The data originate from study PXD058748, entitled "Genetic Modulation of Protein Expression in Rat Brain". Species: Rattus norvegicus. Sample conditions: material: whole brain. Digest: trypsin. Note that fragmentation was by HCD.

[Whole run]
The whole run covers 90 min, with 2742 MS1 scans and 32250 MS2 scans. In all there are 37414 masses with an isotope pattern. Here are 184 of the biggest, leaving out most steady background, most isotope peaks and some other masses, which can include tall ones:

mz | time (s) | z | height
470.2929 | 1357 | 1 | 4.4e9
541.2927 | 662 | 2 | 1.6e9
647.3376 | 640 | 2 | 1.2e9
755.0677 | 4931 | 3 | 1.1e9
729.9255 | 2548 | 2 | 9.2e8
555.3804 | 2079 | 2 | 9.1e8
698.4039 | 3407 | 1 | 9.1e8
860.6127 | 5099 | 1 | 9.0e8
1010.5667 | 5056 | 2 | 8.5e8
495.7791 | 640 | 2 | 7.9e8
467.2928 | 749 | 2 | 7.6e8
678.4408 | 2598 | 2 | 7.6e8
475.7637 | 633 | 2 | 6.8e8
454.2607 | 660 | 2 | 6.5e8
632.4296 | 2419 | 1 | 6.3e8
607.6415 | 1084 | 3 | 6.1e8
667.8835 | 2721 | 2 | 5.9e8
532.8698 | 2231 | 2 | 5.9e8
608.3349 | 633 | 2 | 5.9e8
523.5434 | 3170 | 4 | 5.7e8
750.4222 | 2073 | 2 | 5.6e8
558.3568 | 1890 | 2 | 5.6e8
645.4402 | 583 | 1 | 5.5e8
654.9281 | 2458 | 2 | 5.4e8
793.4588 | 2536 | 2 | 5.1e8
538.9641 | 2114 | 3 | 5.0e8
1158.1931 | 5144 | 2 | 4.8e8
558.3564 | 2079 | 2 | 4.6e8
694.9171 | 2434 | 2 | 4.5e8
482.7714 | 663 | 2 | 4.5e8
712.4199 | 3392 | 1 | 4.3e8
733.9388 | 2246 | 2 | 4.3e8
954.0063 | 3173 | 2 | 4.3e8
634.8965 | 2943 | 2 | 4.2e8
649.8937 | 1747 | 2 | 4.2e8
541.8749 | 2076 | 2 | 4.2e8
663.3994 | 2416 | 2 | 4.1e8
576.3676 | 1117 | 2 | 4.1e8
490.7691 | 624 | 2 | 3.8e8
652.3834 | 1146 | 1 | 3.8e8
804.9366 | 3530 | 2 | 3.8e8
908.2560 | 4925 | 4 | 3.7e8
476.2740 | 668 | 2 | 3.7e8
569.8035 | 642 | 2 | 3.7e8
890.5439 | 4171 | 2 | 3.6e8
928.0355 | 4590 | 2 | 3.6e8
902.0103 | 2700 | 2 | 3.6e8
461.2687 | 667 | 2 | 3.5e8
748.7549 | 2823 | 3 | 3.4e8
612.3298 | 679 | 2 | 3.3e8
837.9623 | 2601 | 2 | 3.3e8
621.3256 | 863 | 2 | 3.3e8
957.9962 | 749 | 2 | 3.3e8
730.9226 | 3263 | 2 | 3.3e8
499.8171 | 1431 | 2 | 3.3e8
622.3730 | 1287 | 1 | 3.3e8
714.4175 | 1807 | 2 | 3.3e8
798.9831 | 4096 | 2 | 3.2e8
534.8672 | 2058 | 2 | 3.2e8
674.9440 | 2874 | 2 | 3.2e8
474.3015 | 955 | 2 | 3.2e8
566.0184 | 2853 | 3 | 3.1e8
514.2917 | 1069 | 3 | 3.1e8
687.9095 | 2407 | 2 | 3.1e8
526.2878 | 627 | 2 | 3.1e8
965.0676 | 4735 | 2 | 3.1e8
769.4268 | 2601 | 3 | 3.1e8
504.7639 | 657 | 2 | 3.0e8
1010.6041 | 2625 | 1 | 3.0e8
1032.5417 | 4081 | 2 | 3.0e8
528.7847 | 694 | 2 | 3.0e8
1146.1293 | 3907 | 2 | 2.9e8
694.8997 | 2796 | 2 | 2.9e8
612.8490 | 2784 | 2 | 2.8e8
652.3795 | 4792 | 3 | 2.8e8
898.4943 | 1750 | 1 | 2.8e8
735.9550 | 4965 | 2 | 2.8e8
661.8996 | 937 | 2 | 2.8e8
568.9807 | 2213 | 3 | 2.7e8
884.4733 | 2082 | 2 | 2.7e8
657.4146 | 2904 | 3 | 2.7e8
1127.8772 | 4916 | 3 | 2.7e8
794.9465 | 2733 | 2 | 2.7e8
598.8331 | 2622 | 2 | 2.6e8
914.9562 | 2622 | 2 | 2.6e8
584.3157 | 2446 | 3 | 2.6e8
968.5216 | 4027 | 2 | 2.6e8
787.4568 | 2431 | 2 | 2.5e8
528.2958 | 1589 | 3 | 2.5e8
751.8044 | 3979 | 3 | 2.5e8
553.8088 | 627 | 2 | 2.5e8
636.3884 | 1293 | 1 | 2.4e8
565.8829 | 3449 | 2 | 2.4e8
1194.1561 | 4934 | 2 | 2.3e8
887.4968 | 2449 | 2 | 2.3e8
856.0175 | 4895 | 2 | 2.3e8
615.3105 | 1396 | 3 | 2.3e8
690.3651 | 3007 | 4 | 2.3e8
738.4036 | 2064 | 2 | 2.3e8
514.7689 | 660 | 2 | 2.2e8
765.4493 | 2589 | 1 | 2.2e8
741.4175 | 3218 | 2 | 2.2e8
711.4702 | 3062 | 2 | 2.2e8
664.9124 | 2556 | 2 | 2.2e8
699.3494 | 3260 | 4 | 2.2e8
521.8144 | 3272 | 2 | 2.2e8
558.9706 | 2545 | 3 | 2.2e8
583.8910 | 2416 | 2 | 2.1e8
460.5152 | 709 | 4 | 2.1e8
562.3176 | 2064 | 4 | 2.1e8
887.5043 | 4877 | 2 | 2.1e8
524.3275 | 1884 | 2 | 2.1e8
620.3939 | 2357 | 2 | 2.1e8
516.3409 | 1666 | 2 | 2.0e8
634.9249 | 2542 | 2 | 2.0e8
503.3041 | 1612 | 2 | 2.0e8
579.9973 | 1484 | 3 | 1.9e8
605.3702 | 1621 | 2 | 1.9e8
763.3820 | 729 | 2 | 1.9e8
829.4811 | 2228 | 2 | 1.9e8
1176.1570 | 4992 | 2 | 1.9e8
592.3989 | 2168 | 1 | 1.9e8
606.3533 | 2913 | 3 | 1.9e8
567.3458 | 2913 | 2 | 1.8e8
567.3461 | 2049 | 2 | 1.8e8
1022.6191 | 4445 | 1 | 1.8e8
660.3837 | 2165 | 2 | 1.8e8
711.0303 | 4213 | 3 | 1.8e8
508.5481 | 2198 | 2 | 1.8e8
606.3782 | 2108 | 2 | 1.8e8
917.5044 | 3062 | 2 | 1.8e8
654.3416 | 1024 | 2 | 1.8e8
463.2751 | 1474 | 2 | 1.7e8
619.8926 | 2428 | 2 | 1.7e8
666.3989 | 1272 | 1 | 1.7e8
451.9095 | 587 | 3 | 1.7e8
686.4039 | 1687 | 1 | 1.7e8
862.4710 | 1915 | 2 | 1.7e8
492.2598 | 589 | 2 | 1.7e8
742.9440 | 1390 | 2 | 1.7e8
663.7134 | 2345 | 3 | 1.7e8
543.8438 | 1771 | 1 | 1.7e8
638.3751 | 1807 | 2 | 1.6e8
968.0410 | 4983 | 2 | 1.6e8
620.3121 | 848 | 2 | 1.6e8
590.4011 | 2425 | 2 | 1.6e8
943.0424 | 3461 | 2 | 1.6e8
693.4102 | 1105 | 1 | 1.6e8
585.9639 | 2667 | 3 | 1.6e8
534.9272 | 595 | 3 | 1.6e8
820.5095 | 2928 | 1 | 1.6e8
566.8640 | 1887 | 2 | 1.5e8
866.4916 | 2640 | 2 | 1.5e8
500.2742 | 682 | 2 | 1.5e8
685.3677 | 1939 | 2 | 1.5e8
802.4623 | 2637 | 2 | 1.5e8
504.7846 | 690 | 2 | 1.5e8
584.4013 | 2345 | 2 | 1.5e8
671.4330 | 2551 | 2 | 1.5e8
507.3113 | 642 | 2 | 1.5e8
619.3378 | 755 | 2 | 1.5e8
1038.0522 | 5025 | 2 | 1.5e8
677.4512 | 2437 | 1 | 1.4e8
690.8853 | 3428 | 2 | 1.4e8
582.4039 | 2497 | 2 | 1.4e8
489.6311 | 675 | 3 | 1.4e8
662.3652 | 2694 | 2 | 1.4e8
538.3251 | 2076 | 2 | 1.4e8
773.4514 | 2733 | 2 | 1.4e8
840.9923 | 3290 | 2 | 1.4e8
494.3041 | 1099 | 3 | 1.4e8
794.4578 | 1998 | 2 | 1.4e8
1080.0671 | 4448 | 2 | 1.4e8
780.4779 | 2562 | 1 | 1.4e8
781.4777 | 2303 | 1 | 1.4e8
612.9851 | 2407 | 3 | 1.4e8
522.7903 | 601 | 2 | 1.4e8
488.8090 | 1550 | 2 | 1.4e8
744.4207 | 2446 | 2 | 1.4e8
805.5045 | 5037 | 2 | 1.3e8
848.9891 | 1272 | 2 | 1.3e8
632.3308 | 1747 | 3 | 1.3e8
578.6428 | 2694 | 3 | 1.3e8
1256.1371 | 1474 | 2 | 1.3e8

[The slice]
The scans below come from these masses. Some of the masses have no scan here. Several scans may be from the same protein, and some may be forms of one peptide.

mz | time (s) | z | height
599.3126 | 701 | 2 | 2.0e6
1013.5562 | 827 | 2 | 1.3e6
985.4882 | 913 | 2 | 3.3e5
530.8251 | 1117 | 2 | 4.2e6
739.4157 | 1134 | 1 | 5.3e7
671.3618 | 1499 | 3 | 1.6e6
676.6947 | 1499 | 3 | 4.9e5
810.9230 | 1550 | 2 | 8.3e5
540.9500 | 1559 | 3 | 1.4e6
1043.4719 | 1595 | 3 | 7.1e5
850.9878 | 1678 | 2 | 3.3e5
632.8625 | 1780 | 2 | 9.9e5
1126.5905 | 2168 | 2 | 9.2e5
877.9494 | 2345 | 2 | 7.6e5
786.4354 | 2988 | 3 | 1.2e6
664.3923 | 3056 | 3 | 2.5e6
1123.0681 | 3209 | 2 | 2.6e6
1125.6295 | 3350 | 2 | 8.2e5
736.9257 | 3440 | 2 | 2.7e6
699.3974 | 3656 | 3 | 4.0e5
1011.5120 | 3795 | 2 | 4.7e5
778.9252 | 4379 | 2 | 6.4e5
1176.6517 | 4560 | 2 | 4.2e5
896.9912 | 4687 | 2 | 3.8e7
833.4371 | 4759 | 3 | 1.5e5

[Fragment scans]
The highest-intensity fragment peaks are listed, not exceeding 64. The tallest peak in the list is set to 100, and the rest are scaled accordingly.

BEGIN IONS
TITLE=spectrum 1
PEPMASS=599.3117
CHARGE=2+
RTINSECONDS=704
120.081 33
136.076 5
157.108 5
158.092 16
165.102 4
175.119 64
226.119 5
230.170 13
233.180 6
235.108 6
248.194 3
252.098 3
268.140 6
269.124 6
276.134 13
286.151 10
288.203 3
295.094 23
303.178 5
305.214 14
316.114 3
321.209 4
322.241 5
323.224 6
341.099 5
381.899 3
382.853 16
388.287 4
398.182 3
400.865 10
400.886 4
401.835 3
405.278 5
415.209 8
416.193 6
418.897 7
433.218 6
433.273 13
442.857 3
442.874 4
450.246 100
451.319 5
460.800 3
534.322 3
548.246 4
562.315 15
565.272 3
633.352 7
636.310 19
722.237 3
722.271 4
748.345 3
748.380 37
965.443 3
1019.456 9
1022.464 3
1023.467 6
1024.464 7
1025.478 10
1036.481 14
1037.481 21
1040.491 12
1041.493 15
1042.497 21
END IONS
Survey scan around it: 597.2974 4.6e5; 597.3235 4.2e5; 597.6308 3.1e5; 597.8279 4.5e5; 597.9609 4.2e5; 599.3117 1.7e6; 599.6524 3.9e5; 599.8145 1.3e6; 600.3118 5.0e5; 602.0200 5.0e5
Fragment assignments: [(120.081, "immonium F"), (157.108, "y1-H2O"), (158.092, "y1-NH3"), (175.119, "y1"), (276.134, "internal FQ"), (286.151, "y2-NH3"), (303.178, "y2"), (305.214, "tag ion"), (316.114, "internal EAD"), (405.278, "a1"), (433.218, "y3-NH3"), (433.273, "b1"), (450.246, "y3"), (534.322, "a2"), (548.246, "y4-NH3"), (562.315, "b2"), (565.272, "y4"), (633.352, "b3"), (636.310, "y5"), (748.380, "b4")]
Possible identities:
1. [TMTpro]-QEADFQR	near certain
Protein: USP6 N-terminal-like protein (Usp6nl, A0A8I6AXD4)

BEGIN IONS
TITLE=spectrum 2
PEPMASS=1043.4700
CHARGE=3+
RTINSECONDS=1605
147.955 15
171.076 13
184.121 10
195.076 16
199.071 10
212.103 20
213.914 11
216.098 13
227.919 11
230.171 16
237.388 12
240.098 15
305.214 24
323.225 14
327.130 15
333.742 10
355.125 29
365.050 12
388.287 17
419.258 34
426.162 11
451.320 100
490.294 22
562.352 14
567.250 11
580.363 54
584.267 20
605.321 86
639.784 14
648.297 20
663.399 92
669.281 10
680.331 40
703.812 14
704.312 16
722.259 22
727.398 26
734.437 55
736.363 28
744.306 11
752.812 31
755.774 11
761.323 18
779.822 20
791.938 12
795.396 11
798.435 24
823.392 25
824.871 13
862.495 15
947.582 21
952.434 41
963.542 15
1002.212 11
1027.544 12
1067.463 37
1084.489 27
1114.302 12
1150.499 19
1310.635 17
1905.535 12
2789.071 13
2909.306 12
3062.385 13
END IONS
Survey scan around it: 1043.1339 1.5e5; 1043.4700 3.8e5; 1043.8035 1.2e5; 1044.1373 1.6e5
Fragment assignments: [(305.214, "tag ion"), (419.258, "b1"), (451.320, "y1"), (490.294, "b2"), (562.352, "y2-H2O"), (580.363, "y2"), (605.321, "b3"), (663.399, "y3-CH4SO"), (727.398, "y3"), (734.437, "y4-CH4SO"), (736.363, "b4"), (795.396, "a5"), (798.435, "y4"), (823.392, "b5"), (862.495, "y5-CH4SO"), (952.434, "b6"), (963.542, "y6-CH4SO"), (1027.544, "y6"), (1067.463, "b7"), (1150.499, "b8-CH4SO")]
Possible identities:
1. [TMTpro]-NADMSEDM[Oxidation]QQDAVDC[Carbamidomethyl]ATQAM[Oxidation]EK[TMTpro]	very likely
Protein: Dynein light chain 2, cytoplasmic (Dynll2, Q78P75)

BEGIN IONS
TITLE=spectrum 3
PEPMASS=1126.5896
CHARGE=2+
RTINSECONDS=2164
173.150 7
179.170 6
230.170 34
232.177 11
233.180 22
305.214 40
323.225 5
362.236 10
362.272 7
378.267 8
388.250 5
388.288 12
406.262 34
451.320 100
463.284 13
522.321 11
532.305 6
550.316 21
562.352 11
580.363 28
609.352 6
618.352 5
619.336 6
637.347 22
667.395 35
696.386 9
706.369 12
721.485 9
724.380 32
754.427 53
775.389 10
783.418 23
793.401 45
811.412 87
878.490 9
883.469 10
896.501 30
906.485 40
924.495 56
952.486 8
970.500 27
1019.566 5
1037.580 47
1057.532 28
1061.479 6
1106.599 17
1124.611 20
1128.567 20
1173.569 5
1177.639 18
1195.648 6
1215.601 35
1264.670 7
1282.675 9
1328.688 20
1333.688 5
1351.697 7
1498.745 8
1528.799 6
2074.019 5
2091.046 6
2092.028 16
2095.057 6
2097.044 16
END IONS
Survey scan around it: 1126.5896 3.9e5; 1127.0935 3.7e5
Fragment assignments: [(305.214, "tag ion"), (378.267, "a1"), (406.262, "b1"), (451.320, "y1"), (463.284, "b2"), (522.321, "a3"), (532.305, "b3-H2O"), (550.316, "b3"), (562.352, "y2-H2O"), (580.363, "y2"), (609.352, "a4"), (619.336, "b4-H2O"), (637.347, "b4"), (667.395, "y3"), (696.386, "a5"), (706.369, "b5-H2O"), (724.380, "b5"), (754.427, "y4"), (783.418, "a6"), (793.401, "b6-H2O"), (811.412, "b6"), (883.469, "y5"), (896.501, "a7"), (906.485, "b7-H2O"), (924.495, "b7"), (952.486, "y6-H2O"), (970.500, "y6"), (1019.566, "b8-H2O"), (1037.580, "b8"), (1057.532, "y7"), (1106.599, "b9-H2O"), (1124.611, "b9"), (1128.567, "y8"), (1177.639, "b10-H2O"), (1195.648, "b10"), (1215.601, "y9"), (1264.670, "b11-H2O"), (1282.675, "b11"), (1328.688, "y10"), (1351.697, "b12-H2O"), (1498.745, "b13"), (1528.799, "y12")]
Possible identities:
1. [TMTpro]-TGSSSSILSASSESSEK[TMTpro]	near certain
Protein: Adenomatous polyposis coli protein (Apc, P70478)

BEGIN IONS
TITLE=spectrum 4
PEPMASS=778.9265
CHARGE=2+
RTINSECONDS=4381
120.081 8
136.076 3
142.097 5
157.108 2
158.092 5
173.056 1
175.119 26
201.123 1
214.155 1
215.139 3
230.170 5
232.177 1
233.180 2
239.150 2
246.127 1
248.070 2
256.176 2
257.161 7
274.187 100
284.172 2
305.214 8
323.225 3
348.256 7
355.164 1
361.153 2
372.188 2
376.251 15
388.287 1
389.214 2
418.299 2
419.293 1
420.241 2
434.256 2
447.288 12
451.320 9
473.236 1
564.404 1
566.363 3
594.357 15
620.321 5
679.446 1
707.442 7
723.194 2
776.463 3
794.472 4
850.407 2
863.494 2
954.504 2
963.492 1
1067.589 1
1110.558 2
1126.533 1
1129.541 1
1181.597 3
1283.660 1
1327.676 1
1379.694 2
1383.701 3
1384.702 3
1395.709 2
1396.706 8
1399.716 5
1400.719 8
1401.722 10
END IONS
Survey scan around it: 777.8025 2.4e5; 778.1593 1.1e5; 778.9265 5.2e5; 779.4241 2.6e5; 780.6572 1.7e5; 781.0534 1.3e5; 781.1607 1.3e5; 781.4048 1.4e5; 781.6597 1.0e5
Fragment assignments: [(120.081, "immonium F"), (157.108, "y1-H2O"), (158.092, "y1-NH3"), (175.119, "y1"), (201.123, "internal LS"), (215.139, "internal LT"), (248.070, "internal SC[Carbamidomethyl]"), (256.176, "y2-H2O"), (257.161, "y2-NH3"), (274.187, "y2"), (305.214, "tag ion"), (348.256, "a1"), (361.153, "internal LSC[Carbamidomethyl]"), (372.188, "y3-NH3"), (376.251, "b1"), (389.214, "y3"), (419.293, "a2"), (447.288, "b2"), (473.236, "y4-NH3"), (566.363, "a3"), (594.357, "b3"), (679.446, "a4"), (707.442, "b4"), (776.463, "b5-H2O"), (794.472, "b5"), (850.407, "y7"), (954.504, "b6"), (963.492, "y8"), (1067.589, "b7"), (1110.558, "y9"), (1181.597, "y10"), (1283.660, "b9")]
Possible identities:
1. [TMTpro]-AAFLSC[Carbamidomethyl]LTDVR	near certain
Protein: Vacuolar protein sorting-associated protein 51 homolog (Vps51, A6HZC7)

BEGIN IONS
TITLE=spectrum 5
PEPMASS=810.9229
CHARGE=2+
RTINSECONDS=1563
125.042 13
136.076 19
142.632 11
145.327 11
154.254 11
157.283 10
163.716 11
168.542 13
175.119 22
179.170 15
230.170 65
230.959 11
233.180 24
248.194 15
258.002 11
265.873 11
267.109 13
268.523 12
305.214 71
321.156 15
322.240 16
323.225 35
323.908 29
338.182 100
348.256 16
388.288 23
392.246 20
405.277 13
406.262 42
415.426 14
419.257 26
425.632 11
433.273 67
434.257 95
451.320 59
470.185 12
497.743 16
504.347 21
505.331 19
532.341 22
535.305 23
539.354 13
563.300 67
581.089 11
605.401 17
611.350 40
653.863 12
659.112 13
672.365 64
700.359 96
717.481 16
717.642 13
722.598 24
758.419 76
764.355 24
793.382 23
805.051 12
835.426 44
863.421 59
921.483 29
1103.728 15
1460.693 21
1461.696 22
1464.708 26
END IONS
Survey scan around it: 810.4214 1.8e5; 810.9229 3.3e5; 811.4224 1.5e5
Fragment assignments: [(136.076, "immonium Y"), (305.214, "tag ion"), (406.262, "a1"), (434.257, "b1"), (451.320, "y1"), (535.305, "a2"), (563.300, "b2"), (611.350, "y2"), (672.365, "a3"), (700.359, "b3"), (758.419, "y3"), (835.426, "a4"), (863.421, "b4"), (921.483, "y4")]
Possible identities:
1. [TMTpro]-EEHYFC[Carbamidomethyl]K[TMTpro]	near certain
Protein: ADP-ribose glycohydrolase MACROD1 (Macrod1, Q8K4G6)

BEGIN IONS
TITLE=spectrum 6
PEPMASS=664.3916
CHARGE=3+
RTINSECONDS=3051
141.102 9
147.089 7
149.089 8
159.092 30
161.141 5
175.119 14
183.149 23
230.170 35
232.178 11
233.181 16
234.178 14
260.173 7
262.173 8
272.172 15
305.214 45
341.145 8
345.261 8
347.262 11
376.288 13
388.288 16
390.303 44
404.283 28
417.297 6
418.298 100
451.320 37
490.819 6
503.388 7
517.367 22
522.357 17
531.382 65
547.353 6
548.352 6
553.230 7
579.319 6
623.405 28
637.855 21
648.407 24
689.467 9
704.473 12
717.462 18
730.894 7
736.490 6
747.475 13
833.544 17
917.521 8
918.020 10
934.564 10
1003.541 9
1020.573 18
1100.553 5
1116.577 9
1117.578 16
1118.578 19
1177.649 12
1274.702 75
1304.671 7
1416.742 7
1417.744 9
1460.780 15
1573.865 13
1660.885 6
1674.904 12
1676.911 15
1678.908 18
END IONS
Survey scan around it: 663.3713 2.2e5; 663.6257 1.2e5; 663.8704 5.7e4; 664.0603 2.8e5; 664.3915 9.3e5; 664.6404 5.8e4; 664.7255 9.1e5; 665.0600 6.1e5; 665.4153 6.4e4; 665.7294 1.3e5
Fragment assignments: [(159.092, "immonium W"), (175.119, "y1"), (272.172, "y2"), (305.214, "tag ion"), (341.145, "internal PGGE"), (390.303, "a1"), (418.298, "b1"), (503.388, "a2"), (531.382, "b2"), (637.855, "y9++"), (689.467, "a3"), (704.473, "y3"), (717.462, "b3"), (730.894, "y10++"), (934.564, "y5"), (1177.649, "y8"), (1274.702, "y9"), (1460.780, "y10"), (1573.865, "y11")]
Possible identities:
1. [TMTpro]-IIWPGGETEK[TMTpro]PR	near certain
Protein: Glutamate receptor ionotropic, NMDA 1 (Grin1, P35439)

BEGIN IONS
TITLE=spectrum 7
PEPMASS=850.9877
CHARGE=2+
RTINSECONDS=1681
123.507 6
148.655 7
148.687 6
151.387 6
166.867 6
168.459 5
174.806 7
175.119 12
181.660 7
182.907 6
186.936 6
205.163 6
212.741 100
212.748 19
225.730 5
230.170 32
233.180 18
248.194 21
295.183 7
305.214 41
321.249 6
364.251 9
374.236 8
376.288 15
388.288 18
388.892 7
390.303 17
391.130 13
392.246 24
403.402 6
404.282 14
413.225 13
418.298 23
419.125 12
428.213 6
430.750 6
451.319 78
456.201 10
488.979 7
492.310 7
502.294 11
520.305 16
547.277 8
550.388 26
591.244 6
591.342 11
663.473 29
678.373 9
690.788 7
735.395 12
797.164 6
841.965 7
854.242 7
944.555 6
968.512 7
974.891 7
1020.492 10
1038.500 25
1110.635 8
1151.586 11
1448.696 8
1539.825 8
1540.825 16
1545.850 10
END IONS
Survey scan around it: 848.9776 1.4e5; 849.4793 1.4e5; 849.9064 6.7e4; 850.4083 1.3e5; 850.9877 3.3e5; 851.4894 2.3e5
Fragment assignments: [(305.214, "tag ion"), (364.251, "a1"), (392.246, "b1"), (451.319, "y1"), (492.310, "a2"), (502.294, "b2-H2O"), (520.305, "b2"), (550.388, "y2"), (591.342, "b3"), (663.473, "y3"), (678.373, "b4"), (735.395, "b5"), (1020.492, "b8-H2O"), (1038.500, "b8"), (1110.635, "y8"), (1151.586, "b9")]
Possible identities:
1. [TMTpro]-SQASGTSDLVK[TMTpro]	near certain
Protein: CWF19 like cell cycle control factor 2 (Cwf19l2, A0ABK0M071)

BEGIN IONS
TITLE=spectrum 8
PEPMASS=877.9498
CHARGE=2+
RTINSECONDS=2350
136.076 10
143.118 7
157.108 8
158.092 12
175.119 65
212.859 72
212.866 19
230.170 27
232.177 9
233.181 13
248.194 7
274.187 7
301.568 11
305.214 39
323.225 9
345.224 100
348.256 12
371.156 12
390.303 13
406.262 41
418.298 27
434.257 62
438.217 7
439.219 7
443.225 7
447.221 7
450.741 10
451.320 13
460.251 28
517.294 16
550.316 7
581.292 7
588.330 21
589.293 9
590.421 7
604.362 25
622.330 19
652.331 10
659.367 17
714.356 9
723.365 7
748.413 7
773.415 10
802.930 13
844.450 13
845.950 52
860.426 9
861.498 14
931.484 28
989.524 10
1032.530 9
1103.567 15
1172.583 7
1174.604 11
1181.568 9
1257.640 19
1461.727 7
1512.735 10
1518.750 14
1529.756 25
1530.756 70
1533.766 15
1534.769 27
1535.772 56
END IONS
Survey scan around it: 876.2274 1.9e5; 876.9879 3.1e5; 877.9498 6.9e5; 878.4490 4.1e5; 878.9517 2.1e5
Fragment assignments: [(157.108, "y1-H2O"), (158.092, "y1-NH3"), (175.119, "y1"), (274.187, "y2"), (305.214, "tag ion"), (345.224, "y3"), (406.262, "a1"), (434.257, "b1"), (443.225, "y4-NH3"), (460.251, "y4"), (517.294, "b2-CH4SO"), (581.292, "b2"), (588.330, "b3-CH4SO"), (589.293, "y5"), (652.331, "b3"), (659.367, "b4-CH4SO"), (723.365, "b4"), (773.415, "y7"), (844.450, "y8"), (845.950, "prec-CH4SO++"), (931.484, "y9"), (989.524, "b8-CH4SO"), (1032.530, "y10"), (1103.567, "y11"), (1174.604, "y12"), (1257.640, "y13-CH4SO")]
Possible identities:
1. [TMTpro]-EM[Oxidation]AATSAAIEDAVR	near certain
Protein: Huntingtin-interacting protein 1-related protein (Hip1r, Q99PW9)

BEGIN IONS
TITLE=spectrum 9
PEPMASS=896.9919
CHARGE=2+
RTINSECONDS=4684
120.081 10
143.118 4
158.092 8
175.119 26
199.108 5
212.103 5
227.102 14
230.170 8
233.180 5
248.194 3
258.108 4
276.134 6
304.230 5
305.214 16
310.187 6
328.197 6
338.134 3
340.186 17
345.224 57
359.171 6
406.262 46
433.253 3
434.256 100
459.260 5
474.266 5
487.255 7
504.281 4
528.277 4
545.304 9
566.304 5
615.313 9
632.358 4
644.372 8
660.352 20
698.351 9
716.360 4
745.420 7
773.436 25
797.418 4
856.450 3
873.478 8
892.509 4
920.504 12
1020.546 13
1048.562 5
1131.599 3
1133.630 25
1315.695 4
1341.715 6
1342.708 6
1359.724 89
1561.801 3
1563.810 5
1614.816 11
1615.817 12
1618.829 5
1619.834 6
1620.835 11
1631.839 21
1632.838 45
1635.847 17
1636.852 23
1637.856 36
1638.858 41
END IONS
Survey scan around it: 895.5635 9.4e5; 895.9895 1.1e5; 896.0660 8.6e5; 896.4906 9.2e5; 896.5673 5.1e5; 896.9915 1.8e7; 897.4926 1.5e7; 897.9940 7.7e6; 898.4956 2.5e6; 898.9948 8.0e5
Fragment assignments: [(120.081, "immonium F"), (158.092, "y1-NH3"), (175.119, "y1"), (199.108, "internal PE-CO"), (227.102, "internal PE"), (258.108, "internal AEG"), (276.134, "internal FQ"), (305.214, "tag ion"), (328.197, "y3-NH3"), (340.186, "internal PEL"), (345.224, "y3"), (406.262, "a1"), (434.256, "b1"), (474.266, "y4"), (487.255, "internal PELF"), (528.277, "y5-NH3"), (545.304, "y5"), (615.313, "internal PELFQ"), (632.358, "a3"), (644.372, "y6"), (660.352, "b3"), (716.360, "internal PELFQT"), (745.420, "y7"), (773.436, "b4"), (856.450, "y8-NH3"), (873.478, "y8"), (892.509, "a5"), (920.504, "b5"), (1020.546, "y9"), (1048.562, "b6"), (1131.599, "b7-H2O"), (1133.630, "y10"), (1341.715, "y12-H2O"), (1342.708, "y12-NH3"), (1359.724, "y12")]
Possible identities:
1. [TMTpro]-EPELFQTVAEGLR	near certain
Protein: EH domain-containing protein 1 (Ehd1, Q641Z6)

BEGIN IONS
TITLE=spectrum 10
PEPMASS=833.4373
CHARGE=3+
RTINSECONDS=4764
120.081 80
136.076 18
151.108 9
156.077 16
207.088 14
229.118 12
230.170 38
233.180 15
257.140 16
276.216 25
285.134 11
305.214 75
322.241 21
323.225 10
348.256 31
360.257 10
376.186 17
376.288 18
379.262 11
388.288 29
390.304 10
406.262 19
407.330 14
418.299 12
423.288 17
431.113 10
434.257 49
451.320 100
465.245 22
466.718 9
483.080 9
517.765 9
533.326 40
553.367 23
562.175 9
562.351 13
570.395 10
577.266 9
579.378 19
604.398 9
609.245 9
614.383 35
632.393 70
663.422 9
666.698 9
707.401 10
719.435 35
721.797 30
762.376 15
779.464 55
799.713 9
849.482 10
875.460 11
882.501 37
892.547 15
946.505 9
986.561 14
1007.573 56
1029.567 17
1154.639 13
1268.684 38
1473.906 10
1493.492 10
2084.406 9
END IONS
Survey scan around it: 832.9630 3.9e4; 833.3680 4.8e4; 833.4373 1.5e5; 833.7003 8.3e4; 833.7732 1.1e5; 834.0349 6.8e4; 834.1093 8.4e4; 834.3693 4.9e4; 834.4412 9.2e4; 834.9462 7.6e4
Fragment assignments: [(120.081, "immonium F"), (136.076, "immonium Y"), (229.118, "internal LD"), (257.140, "internal HF-CO"), (285.134, "internal HF"), (305.214, "tag ion"), (376.186, "internal FLD"), (406.262, "a1"), (434.257, "b1"), (451.320, "y1"), (533.326, "b2"), (562.351, "y2-NH3"), (579.378, "y2"), (604.398, "a3"), (614.383, "b3-H2O"), (632.393, "b3"), (719.435, "y4-CH4SO"), (779.464, "b4"), (882.501, "y5-CH4SO"), (892.547, "b5"), (946.505, "y5"), (1007.573, "b6"), (1029.567, "y6-CH4SO"), (1154.639, "b7"), (1268.684, "b8")]
Possible identities:
1. [TMTpro]-EVVFLDFNHFYGM[Oxidation]QK[TMTpro]	near certain
Protein: Phosphatidylinositol-specific phospholipase C, X domain containing 3 (Plcxd3, D4A1H2)

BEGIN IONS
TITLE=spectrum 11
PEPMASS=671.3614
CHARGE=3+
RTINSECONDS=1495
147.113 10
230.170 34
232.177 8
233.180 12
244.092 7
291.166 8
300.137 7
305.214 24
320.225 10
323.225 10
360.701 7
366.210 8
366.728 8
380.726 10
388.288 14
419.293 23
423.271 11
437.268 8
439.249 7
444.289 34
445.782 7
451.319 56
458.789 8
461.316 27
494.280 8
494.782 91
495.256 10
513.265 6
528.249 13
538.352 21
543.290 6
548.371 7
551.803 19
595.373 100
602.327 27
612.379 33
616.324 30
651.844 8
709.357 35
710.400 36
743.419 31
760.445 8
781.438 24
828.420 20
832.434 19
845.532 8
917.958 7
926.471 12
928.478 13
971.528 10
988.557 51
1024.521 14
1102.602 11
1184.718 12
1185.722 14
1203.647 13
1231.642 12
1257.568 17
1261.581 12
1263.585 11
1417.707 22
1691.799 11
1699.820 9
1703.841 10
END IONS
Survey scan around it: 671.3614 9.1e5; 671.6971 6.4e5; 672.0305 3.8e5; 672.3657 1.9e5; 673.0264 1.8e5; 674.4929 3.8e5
Fragment assignments: [(244.092, "internal NE"), (300.137, "internal PAM"), (305.214, "tag ion"), (380.726, "b4++"), (437.268, "b5++"), (451.319, "y1"), (461.316, "b1"), (494.782, "b6++"), (528.249, "internal PAMLD"), (538.352, "y2"), (543.290, "b7-NH3++"), (551.803, "b7++"), (595.373, "y3"), (612.379, "b3-NH3"), (616.324, "b8++"), (651.844, "b9++"), (709.357, "b10++"), (710.400, "y4"), (743.419, "b4-NH3"), (760.445, "b4"), (781.438, "y5"), (971.528, "b6-NH3"), (988.557, "b6"), (1024.521, "y7"), (1102.602, "b7"), (1203.647, "a8"), (1231.642, "b8"), (1417.707, "b10")]
Possible identities:
1. [TMTpro]-RPAMLDNEADGSK[TMTpro]	near certain
Protein: Ubiquitin carboxyl-terminal hydrolase 7 (Usp7, Q4VSI4)

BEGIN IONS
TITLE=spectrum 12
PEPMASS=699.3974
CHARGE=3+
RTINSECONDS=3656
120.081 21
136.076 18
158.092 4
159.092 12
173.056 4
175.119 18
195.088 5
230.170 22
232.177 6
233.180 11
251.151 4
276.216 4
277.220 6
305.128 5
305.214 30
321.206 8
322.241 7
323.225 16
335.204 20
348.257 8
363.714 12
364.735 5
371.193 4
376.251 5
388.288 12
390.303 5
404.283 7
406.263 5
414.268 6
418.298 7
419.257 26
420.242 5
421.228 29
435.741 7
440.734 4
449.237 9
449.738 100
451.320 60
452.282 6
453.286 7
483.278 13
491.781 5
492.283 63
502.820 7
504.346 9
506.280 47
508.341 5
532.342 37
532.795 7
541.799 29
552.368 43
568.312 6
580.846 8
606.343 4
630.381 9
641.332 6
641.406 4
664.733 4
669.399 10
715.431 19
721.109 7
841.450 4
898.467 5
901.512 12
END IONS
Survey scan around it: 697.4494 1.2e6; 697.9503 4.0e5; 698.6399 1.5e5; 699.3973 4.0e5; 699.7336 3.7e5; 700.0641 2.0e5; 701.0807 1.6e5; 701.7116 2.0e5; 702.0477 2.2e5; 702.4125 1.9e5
Fragment assignments: [(136.076, "immonium Y"), (159.092, "immonium W"), (173.056, "internal GD"), (195.088, "internal HG"), (251.151, "internal LH"), (305.214, "tag ion"), (335.204, "b3++"), (363.714, "b4++"), (419.257, "b1"), (421.228, "b5++"), (440.734, "b6-H2O++"), (449.738, "b6++"), (451.320, "y1"), (504.346, "a2"), (506.280, "b7++"), (532.342, "b2"), (532.795, "b8-H2O++"), (541.799, "b8++"), (552.368, "y2"), (641.406, "a3"), (669.399, "b3"), (715.431, "y3"), (841.450, "b5"), (898.467, "b6"), (901.512, "y4")]
Possible identities:
1. [TMTpro]-NLHGDGLAIWYTK[TMTpro]	near certain
Protein: Lectin, mannose-binding 2-like (Lman2l, A0A8I6G604)

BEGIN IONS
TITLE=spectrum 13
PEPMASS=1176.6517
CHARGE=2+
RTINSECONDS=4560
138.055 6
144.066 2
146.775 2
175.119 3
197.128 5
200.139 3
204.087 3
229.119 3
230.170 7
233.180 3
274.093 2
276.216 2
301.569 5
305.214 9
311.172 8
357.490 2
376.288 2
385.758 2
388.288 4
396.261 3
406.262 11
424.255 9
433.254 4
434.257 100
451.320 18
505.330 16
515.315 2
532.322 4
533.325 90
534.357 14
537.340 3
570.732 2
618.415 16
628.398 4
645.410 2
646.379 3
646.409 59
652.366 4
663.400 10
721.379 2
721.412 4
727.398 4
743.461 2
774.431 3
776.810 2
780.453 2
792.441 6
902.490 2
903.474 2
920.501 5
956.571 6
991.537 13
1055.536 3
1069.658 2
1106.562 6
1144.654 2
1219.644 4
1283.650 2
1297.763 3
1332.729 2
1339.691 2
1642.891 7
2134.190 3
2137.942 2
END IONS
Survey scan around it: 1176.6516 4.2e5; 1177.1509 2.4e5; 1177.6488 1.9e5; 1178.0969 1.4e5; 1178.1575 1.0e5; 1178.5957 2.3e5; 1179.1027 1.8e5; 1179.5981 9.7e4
Fragment assignments: [(197.128, "internal PV"), (229.119, "internal LD"), (305.214, "tag ion"), (311.172, "internal PVN"), (406.262, "a1"), (424.255, "internal IPVN"), (434.257, "b1"), (451.320, "y1"), (505.330, "a2"), (515.315, "b2-H2O"), (533.325, "b2"), (534.357, "y2-CH4SO"), (537.340, "internal PVNIL"), (618.415, "a3"), (628.398, "b3-H2O"), (646.409, "b3"), (652.366, "internal PVNILD"), (663.400, "y3-CH4SO"), (727.398, "y3"), (743.461, "b4"), (792.441, "y4-CH4SO"), (920.501, "y5-CH4SO"), (956.571, "b6"), (991.537, "y6-CH4SO"), (1055.536, "y6"), (1069.658, "b7"), (1106.562, "y7-CH4SO"), (1144.654, "prec-CH4SO++"), (1219.644, "y8-CH4SO"), (1283.650, "y8"), (1297.763, "b9"), (1332.729, "y9-CH4SO"), (1642.891, "y12-CH4SO")]
Possible identities:
1. [TMTpro]-EVIPVNILDAQEEM[Oxidation]K[TMTpro]	near certain
Protein: Bifunctional glutamate/proline--tRNA ligase (Eprs1, A0A8I6GJ92)

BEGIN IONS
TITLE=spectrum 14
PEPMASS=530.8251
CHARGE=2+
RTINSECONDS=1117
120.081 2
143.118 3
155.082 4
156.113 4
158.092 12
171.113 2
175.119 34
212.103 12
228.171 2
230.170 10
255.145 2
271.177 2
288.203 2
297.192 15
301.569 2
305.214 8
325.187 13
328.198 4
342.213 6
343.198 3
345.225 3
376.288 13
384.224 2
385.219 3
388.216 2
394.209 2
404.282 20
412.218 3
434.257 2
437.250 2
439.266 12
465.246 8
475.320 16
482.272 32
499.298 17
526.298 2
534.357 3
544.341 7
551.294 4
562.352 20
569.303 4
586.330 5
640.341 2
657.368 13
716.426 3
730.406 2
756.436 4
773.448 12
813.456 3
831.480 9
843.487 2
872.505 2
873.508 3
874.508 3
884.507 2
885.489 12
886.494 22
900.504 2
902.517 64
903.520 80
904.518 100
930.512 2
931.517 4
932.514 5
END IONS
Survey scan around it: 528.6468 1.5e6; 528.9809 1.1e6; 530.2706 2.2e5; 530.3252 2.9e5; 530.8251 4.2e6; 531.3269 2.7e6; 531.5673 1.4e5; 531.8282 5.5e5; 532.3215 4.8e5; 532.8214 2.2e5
Fragment assignments: [(158.092, "y1-NH3"), (175.119, "y1"), (212.103, "internal PGG"), (271.177, "y2-NH3"), (288.203, "y2"), (305.214, "tag ion"), (325.187, "internal PGGL"), (328.198, "y3-NH3"), (345.225, "y3"), (376.288, "a1"), (385.219, "y4-NH3"), (404.282, "b1"), (475.320, "b2"), (482.272, "y5-NH3"), (499.298, "y5"), (534.357, "a3"), (544.341, "b3-H2O"), (562.352, "b3"), (569.303, "y6-NH3"), (586.330, "y6"), (640.341, "y7-NH3"), (657.368, "y7"), (716.426, "b5"), (773.448, "b6")]
Possible identities:
1. [TMTpro]-VASPGGLR	near certain
Protein: ATP-sensitive inward rectifier potassium channel 10 (Kcnj10, P49655)

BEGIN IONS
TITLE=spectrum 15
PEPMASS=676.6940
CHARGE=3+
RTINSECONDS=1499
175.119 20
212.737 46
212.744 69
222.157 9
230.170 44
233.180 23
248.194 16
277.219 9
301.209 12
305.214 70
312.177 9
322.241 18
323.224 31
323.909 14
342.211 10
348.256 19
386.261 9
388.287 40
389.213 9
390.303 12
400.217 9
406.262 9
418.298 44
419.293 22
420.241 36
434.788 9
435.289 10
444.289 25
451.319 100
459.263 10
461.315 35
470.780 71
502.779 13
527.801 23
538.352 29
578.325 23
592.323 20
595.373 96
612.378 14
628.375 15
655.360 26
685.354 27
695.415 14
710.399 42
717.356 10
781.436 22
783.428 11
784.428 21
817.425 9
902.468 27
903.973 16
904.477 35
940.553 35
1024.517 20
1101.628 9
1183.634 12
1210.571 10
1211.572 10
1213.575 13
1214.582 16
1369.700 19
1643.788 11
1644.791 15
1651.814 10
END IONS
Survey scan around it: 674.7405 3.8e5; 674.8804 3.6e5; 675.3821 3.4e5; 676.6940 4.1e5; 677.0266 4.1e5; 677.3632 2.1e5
Against scan 11, this peptide measures about 16.00 Da heavier. The peaks in common include that scan's b1, y1, y2, y3, y4, y5 and y7. Shifted by that mass, divided by the ion's charge: that scan's b6++ to 502.779, b10++ to 717.356.
Fragment assignments: [(305.214, "tag ion"), (451.319, "y1"), (461.315, "b1"), (502.779, "b6++"), (538.352, "y2"), (595.373, "y3"), (612.378, "b3-NH3"), (655.360, "prec-CH4SO+++"), (710.399, "y4"), (717.356, "b10++"), (781.436, "y5"), (940.553, "b6-CH4SO"), (1024.517, "y7"), (1183.634, "b8-CH4SO"), (1369.700, "b10-CH4SO")]
Possible identities:
1. [TMTpro]-RPAM[Oxidation]LDNEADGSK[TMTpro]	near certain
Protein: Ubiquitin carboxyl-terminal hydrolase 7 (Usp7, Q4VSI4)

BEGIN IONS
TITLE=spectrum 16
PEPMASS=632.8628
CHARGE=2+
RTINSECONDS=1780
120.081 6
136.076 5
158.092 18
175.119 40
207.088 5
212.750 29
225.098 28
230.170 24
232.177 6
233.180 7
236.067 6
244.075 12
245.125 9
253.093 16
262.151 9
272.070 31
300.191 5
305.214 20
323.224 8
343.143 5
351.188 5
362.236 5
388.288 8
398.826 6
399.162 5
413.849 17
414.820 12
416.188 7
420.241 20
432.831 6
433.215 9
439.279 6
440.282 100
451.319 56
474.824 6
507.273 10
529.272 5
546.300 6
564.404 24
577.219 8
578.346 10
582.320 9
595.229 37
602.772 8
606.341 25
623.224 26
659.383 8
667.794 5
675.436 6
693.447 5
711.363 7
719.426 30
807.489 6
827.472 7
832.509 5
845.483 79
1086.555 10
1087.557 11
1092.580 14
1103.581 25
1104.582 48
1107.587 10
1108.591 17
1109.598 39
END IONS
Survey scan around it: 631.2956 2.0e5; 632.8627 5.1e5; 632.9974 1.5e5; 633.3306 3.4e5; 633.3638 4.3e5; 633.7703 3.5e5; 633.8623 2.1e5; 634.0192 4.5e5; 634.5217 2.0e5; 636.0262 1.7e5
Fragment assignments: [(158.092, "y1-NH3"), (175.119, "y1"), (245.125, "y2-NH3"), (262.151, "y2"), (300.191, "internal SVL"), (305.214, "tag ion"), (416.188, "y4-NH3"), (420.241, "b1"), (433.215, "y4"), (507.273, "b2"), (529.272, "y5-NH3"), (546.300, "y5"), (578.346, "a3"), (606.341, "b3"), (659.383, "y6"), (719.426, "b4"), (827.472, "y8-H2O"), (832.509, "b5"), (845.483, "y8")]
Possible identities:
1. [TMTpro]-DSVLLGNSR	near certain
Protein: Adenomatous polyposis coli protein (Apc, P70478)

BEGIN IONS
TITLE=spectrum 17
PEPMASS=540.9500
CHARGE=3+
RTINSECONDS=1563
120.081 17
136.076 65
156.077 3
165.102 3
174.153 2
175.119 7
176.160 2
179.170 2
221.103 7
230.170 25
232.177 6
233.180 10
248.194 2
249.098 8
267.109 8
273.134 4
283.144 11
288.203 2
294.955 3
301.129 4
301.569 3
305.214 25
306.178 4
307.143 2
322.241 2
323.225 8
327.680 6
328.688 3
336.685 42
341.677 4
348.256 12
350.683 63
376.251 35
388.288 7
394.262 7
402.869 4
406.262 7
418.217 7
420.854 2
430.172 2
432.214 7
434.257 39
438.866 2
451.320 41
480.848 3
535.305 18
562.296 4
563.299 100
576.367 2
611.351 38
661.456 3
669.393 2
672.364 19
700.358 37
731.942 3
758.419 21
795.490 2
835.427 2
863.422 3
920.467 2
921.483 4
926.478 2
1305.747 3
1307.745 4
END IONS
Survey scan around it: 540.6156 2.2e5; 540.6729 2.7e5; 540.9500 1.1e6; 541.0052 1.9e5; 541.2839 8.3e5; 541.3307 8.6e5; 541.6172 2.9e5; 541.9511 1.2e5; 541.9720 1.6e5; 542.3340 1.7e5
The same neutral mass as scan 5, in a different charge state and at about the same time. The peaks in common include that scan's b1, b2, b3, b4, y1, y2, y3 and y4.
Fragment assignments: [(120.081, "immonium F"), (136.076, "immonium Y"), (249.098, "internal EH-H2O"), (267.109, "internal EH"), (273.134, "internal HY-CO"), (301.129, "internal HY"), (305.214, "tag ion"), (306.178, "y2++"), (341.677, "b3-H2O++"), (350.683, "b3++"), (406.262, "a1"), (430.172, "internal EHY"), (432.214, "b4++"), (434.257, "b1"), (451.320, "y1"), (535.305, "a2"), (563.299, "b2"), (611.351, "y2"), (672.364, "a3"), (700.358, "b3"), (758.419, "y3"), (835.427, "a4"), (863.422, "b4"), (921.483, "y4")]
Possible identities:
1. [TMTpro]-EEHYFC[Carbamidomethyl]K[TMTpro]	near certain
Protein: ADP-ribose glycohydrolase MACROD1 (Macrod1, Q8K4G6)

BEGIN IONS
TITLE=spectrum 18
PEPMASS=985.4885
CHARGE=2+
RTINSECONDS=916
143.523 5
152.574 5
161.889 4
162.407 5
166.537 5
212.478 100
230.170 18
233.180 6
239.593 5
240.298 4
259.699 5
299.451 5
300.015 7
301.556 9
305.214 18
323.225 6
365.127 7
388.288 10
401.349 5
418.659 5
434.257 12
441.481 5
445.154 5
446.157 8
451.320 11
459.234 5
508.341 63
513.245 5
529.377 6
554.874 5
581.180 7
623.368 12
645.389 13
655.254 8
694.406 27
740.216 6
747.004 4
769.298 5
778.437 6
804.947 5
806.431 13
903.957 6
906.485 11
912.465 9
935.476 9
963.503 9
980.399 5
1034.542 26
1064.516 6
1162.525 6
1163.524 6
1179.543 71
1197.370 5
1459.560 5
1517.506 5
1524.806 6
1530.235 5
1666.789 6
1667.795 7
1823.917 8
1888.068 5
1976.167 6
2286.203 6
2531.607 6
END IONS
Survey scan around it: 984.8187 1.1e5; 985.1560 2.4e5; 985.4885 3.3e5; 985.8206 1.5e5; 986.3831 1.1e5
Fragment assignments: [(305.214, "tag ion"), (434.257, "b1"), (778.437, "a4"), (806.431, "b4"), (935.476, "b5"), (1064.516, "b6"), (1179.543, "b7")]
Possible identities:
1. [TMTpro]-EVWSEEDQLFEVR	very likely
Protein: Telomeric repeat-binding factor (Terf2, D3ZJF7)

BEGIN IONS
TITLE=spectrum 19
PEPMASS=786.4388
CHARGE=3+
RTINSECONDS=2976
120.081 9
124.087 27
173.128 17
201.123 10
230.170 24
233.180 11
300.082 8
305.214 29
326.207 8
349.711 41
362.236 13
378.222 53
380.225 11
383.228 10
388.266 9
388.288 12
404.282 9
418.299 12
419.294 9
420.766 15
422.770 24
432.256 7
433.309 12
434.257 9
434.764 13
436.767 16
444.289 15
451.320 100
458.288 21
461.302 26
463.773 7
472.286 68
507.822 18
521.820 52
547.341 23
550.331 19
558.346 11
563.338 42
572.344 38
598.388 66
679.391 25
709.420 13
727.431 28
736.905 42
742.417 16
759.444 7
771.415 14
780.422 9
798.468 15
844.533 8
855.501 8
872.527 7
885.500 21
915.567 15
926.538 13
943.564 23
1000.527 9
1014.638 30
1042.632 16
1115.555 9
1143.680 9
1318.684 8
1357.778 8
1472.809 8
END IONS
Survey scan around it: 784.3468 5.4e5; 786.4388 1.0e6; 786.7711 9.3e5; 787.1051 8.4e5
Fragment assignments: [(120.081, "immonium F"), (173.128, "internal VT-CO"), (201.123, "internal VT"), (305.214, "tag ion"), (380.225, "b4++"), (433.309, "y1-H2O"), (436.767, "b5++"), (451.320, "y1"), (463.773, "b6-NH3++"), (472.286, "b6++"), (521.820, "b7++"), (563.338, "b8-H2O++"), (572.344, "b8++"), (598.388, "y2"), (679.391, "b10++"), (709.420, "y3-H2O"), (727.431, "y3"), (736.905, "b11++"), (742.417, "b4-NH3"), (759.444, "b4"), (771.415, "b12-H2O++"), (780.422, "b12++"), (798.468, "y4"), (844.533, "a5"), (855.501, "b5-NH3"), (872.527, "b5"), (885.500, "y5"), (915.567, "a6"), (926.538, "b6-NH3"), (943.564, "b6"), (1000.527, "y6"), (1014.638, "a7"), (1042.632, "b7"), (1115.555, "y7"), (1143.680, "b8"), (1357.778, "b10"), (1472.809, "b11")]
Possible identities:
1. [TMTpro]-RPSNLAVTVDDSAEFK[TMTpro]	near certain
Protein: Roundabout homolog 1 (Robo1, O55005)

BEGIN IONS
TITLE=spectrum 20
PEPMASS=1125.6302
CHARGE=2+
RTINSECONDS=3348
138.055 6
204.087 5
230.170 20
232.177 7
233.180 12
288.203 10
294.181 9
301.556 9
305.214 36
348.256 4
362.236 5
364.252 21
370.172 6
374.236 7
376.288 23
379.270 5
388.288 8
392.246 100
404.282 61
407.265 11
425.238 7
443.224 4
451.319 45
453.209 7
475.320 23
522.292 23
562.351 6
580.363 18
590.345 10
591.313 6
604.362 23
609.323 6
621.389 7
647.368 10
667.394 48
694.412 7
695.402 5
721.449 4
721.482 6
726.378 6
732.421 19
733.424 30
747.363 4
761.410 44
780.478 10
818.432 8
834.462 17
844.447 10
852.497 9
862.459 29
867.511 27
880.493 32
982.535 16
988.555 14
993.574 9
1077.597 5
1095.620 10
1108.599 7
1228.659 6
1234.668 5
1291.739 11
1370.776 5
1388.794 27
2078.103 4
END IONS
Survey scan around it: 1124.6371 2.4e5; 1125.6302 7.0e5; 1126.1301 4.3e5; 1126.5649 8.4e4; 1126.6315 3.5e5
Fragment assignments: [(294.181, "internal PPV"), (305.214, "tag ion"), (364.252, "a1"), (370.172, "internal PTGN"), (392.246, "b1"), (407.265, "internal PPVI"), (425.238, "internal PVID"), (451.319, "y1"), (522.292, "internal PPVID"), (562.351, "a3"), (580.363, "y2"), (590.345, "b3"), (609.323, "internal PPVIDS"), (647.368, "b4"), (667.394, "y3"), (761.410, "b5"), (780.478, "y4"), (834.462, "a6"), (844.447, "b6-H2O"), (862.459, "b6"), (867.511, "y5"), (982.535, "y6"), (1095.620, "y7"), (1291.739, "y9"), (1370.776, "y10-H2O"), (1388.794, "y10")]
Possible identities:
1. [TMTpro]-SPTGNTPPVIDSISEK[TMTpro]	near certain
Protein: Adenomatous polyposis coli protein (Apc, P70478)

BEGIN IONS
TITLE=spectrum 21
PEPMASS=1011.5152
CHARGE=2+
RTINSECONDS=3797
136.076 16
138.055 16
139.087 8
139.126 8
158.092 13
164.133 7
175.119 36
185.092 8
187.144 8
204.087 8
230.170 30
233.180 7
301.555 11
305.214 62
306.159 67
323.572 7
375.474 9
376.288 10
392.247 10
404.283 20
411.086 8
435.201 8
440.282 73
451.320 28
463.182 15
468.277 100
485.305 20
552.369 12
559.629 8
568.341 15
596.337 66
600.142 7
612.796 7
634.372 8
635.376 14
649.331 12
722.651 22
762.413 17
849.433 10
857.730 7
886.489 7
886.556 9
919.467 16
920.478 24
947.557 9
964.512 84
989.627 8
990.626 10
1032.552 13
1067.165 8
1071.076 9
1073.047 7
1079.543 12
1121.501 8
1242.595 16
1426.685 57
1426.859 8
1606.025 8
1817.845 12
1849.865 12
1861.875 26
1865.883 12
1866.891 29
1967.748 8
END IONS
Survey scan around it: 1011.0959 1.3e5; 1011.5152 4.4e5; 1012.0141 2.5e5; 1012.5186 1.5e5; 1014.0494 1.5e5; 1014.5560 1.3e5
Fragment assignments: [(136.076, "immonium Y"), (158.092, "y1-NH3"), (175.119, "y1"), (185.092, "internal PS"), (305.214, "tag ion"), (306.159, "y2"), (435.201, "y3"), (440.282, "a1"), (463.182, "internal PSYD"), (468.277, "b1"), (568.341, "a2"), (596.337, "b2"), (612.796, "y10-H2O++"), (649.331, "y5"), (762.413, "y6"), (964.512, "y8"), (1079.543, "y9"), (1242.595, "y10"), (1426.685, "y12")]
Possible identities:
1. [TMTpro]-YQPSYDTTILTEMR	near certain
Protein: Upstream-binding protein 1 (Ubp1, A0A8I6GFC7)

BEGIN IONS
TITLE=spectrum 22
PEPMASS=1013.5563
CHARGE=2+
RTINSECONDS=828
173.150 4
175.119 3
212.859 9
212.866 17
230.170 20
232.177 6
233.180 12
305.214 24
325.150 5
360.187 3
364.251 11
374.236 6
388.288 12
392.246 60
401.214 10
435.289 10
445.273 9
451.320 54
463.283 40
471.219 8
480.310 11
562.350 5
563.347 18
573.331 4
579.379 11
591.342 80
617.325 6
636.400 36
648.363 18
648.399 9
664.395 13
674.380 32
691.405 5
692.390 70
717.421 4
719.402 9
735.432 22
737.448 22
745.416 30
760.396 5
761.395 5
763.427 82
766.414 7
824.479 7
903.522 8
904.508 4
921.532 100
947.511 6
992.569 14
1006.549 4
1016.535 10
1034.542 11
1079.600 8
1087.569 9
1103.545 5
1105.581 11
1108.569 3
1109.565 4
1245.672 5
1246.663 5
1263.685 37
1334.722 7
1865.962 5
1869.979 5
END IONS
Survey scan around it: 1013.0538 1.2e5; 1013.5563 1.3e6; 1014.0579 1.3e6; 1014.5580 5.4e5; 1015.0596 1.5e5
Fragment assignments: [(305.214, "tag ion"), (364.251, "a1"), (392.246, "b1"), (435.289, "a2"), (445.273, "b2-H2O"), (451.320, "y1"), (463.283, "b2"), (471.219, "internal PSTGQ"), (562.350, "y2-NH3"), (563.347, "a3"), (573.331, "b3-H2O"), (579.379, "y2"), (591.342, "b3"), (636.400, "y3"), (664.395, "a4"), (674.380, "b4-H2O"), (692.390, "b4"), (735.432, "a5"), (737.448, "y4"), (745.416, "b5-H2O"), (763.427, "b5"), (824.479, "y5"), (903.522, "y6-H2O"), (904.508, "y6-NH3"), (921.532, "y6"), (947.511, "b7"), (992.569, "y7"), (1006.549, "a8"), (1016.535, "b8-H2O"), (1034.542, "b8"), (1079.600, "y8"), (1087.569, "b9-H2O"), (1105.581, "b9"), (1245.672, "y10-H2O"), (1246.663, "y10-NH3"), (1263.685, "y10"), (1334.722, "y11")]
Possible identities:
1. [TMTpro]-SAQTAPSSAPSTGQK[TMTpro]	near certain
Protein: Nucleoporin 214 (Nup214, D4ACK1)

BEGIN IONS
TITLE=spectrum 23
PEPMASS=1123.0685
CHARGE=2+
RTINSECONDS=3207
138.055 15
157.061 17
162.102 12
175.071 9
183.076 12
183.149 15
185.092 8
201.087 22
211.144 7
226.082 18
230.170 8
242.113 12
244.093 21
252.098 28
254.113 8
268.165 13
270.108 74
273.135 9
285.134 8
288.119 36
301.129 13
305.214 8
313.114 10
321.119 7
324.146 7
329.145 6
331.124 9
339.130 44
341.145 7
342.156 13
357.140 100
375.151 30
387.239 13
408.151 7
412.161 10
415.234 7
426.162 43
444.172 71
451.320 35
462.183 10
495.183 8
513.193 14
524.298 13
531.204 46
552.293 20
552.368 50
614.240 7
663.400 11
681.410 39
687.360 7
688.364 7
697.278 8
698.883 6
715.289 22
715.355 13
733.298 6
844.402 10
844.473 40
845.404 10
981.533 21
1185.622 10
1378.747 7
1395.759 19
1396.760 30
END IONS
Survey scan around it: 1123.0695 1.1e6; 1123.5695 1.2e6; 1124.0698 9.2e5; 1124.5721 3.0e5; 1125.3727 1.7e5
Fragment assignments: [(157.061, "internal SS-H2O"), (175.071, "internal SS"), (183.076, "b2-H2O"), (183.149, "internal PL-CO"), (201.087, "b2"), (211.144, "internal PL"), (268.165, "internal PLG"), (270.108, "b3-H2O"), (273.135, "internal HY-CO"), (285.134, "internal FH"), (288.119, "b3"), (301.129, "internal HY"), (305.214, "tag ion"), (342.156, "internal GFH"), (357.140, "b4-H2O"), (375.151, "b4"), (415.234, "internal PLGF"), (444.172, "b5-H2O"), (451.320, "y1"), (462.183, "b5"), (531.204, "b6-H2O"), (552.293, "internal PLGFH"), (552.368, "y2"), (663.400, "y3-H2O"), (681.410, "y3"), (715.355, "internal PLGFHY"), (733.298, "b8-H2O"), (844.473, "y4"), (981.533, "y5"), (1185.622, "y7"), (1395.759, "y9"), (1396.760, "y9 isotope")]
Possible identities:
1. [Acetyl]-ASSSSSTTVPLGFHYETK[TMTpro]	near certain
Protein: Bcl2-like 13 (Bcl2l13, A0A8I6ABQ2)

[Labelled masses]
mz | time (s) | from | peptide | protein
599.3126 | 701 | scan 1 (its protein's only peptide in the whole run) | [TMTpro]-QEADFQR | Usp6nl (rests on one peptide)
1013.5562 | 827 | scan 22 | [TMTpro]-SAQTAPSSAPSTGQK[TMTpro] | Nup214
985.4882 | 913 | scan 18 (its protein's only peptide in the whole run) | [TMTpro]-EVWSEEDQLFEVR | Terf2 (rests on one peptide)
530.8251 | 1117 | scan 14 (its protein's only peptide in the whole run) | [TMTpro]-VASPGGLR | Kcnj10 (rests on one peptide)
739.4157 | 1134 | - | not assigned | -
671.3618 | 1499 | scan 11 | [TMTpro]-RPAMLDNEADGSK[TMTpro] | Usp7
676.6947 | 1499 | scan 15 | [TMTpro]-RPAM[Oxidation]LDNEADGSK[TMTpro] | Usp7
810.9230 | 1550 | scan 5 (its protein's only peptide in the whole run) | [TMTpro]-EEHYFC[Carbamidomethyl]K[TMTpro] | Macrod1 (rests on one peptide)
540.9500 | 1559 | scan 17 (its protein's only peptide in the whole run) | [TMTpro]-EEHYFC[Carbamidomethyl]K[TMTpro] | Macrod1 (rests on one peptide)
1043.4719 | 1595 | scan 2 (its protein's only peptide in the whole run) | [TMTpro]-NADMSEDM[Oxidation]QQDAVDC[Carbamidomethyl]ATQAM[Oxidation]EK[TMTpro] | Dynll2 (rests on one peptide)
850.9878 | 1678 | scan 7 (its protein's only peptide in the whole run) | [TMTpro]-SQASGTSDLVK[TMTpro] | Cwf19l2 (rests on one peptide)
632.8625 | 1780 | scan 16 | [TMTpro]-DSVLLGNSR | Apc
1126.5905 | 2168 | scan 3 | [TMTpro]-TGSSSSILSASSESSEK[TMTpro] | Apc
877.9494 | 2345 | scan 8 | [TMTpro]-EM[Oxidation]AATSAAIEDAVR | Hip1r
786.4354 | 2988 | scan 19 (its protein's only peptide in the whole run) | [TMTpro]-RPSNLAVTVDDSAEFK[TMTpro] | Robo1 (rests on one peptide)
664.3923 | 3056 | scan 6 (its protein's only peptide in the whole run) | [TMTpro]-IIWPGGETEK[TMTpro]PR | Grin1 (rests on one peptide)
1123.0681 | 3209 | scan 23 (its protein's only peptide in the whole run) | [Acetyl]-ASSSSSTTVPLGFHYETK[TMTpro] | Bcl2l13 (rests on one peptide)
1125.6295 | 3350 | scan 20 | [TMTpro]-SPTGNTPPVIDSISEK[TMTpro] | Apc
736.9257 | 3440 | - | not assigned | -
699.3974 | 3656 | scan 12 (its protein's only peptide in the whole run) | [TMTpro]-NLHGDGLAIWYTK[TMTpro] | Lman2l (rests on one peptide)
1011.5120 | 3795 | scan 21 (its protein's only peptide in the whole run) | [TMTpro]-YQPSYDTTILTEMR | Ubp1 (rests on one peptide)
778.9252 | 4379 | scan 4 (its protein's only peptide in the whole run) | [TMTpro]-AAFLSC[Carbamidomethyl]LTDVR | Vps51 (rests on one peptide)
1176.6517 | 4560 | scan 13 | [TMTpro]-EVIPVNILDAQEEM[Oxidation]K[TMTpro] | Eprs1
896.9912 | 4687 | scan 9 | [TMTpro]-EPELFQTVAEGLR | Ehd1
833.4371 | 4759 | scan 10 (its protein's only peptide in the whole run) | [TMTpro]-EVVFLDFNHFYGM[Oxidation]QK[TMTpro] | Plcxd3 (rests on one peptide)

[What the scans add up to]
- Scans 3, 16 and 20: 3 peptides of Adenomatous polyposis coli protein (Apc, P70478). These scans cover residues 364-372, 2567-2583 and 2674-2689 of its 2842 residues.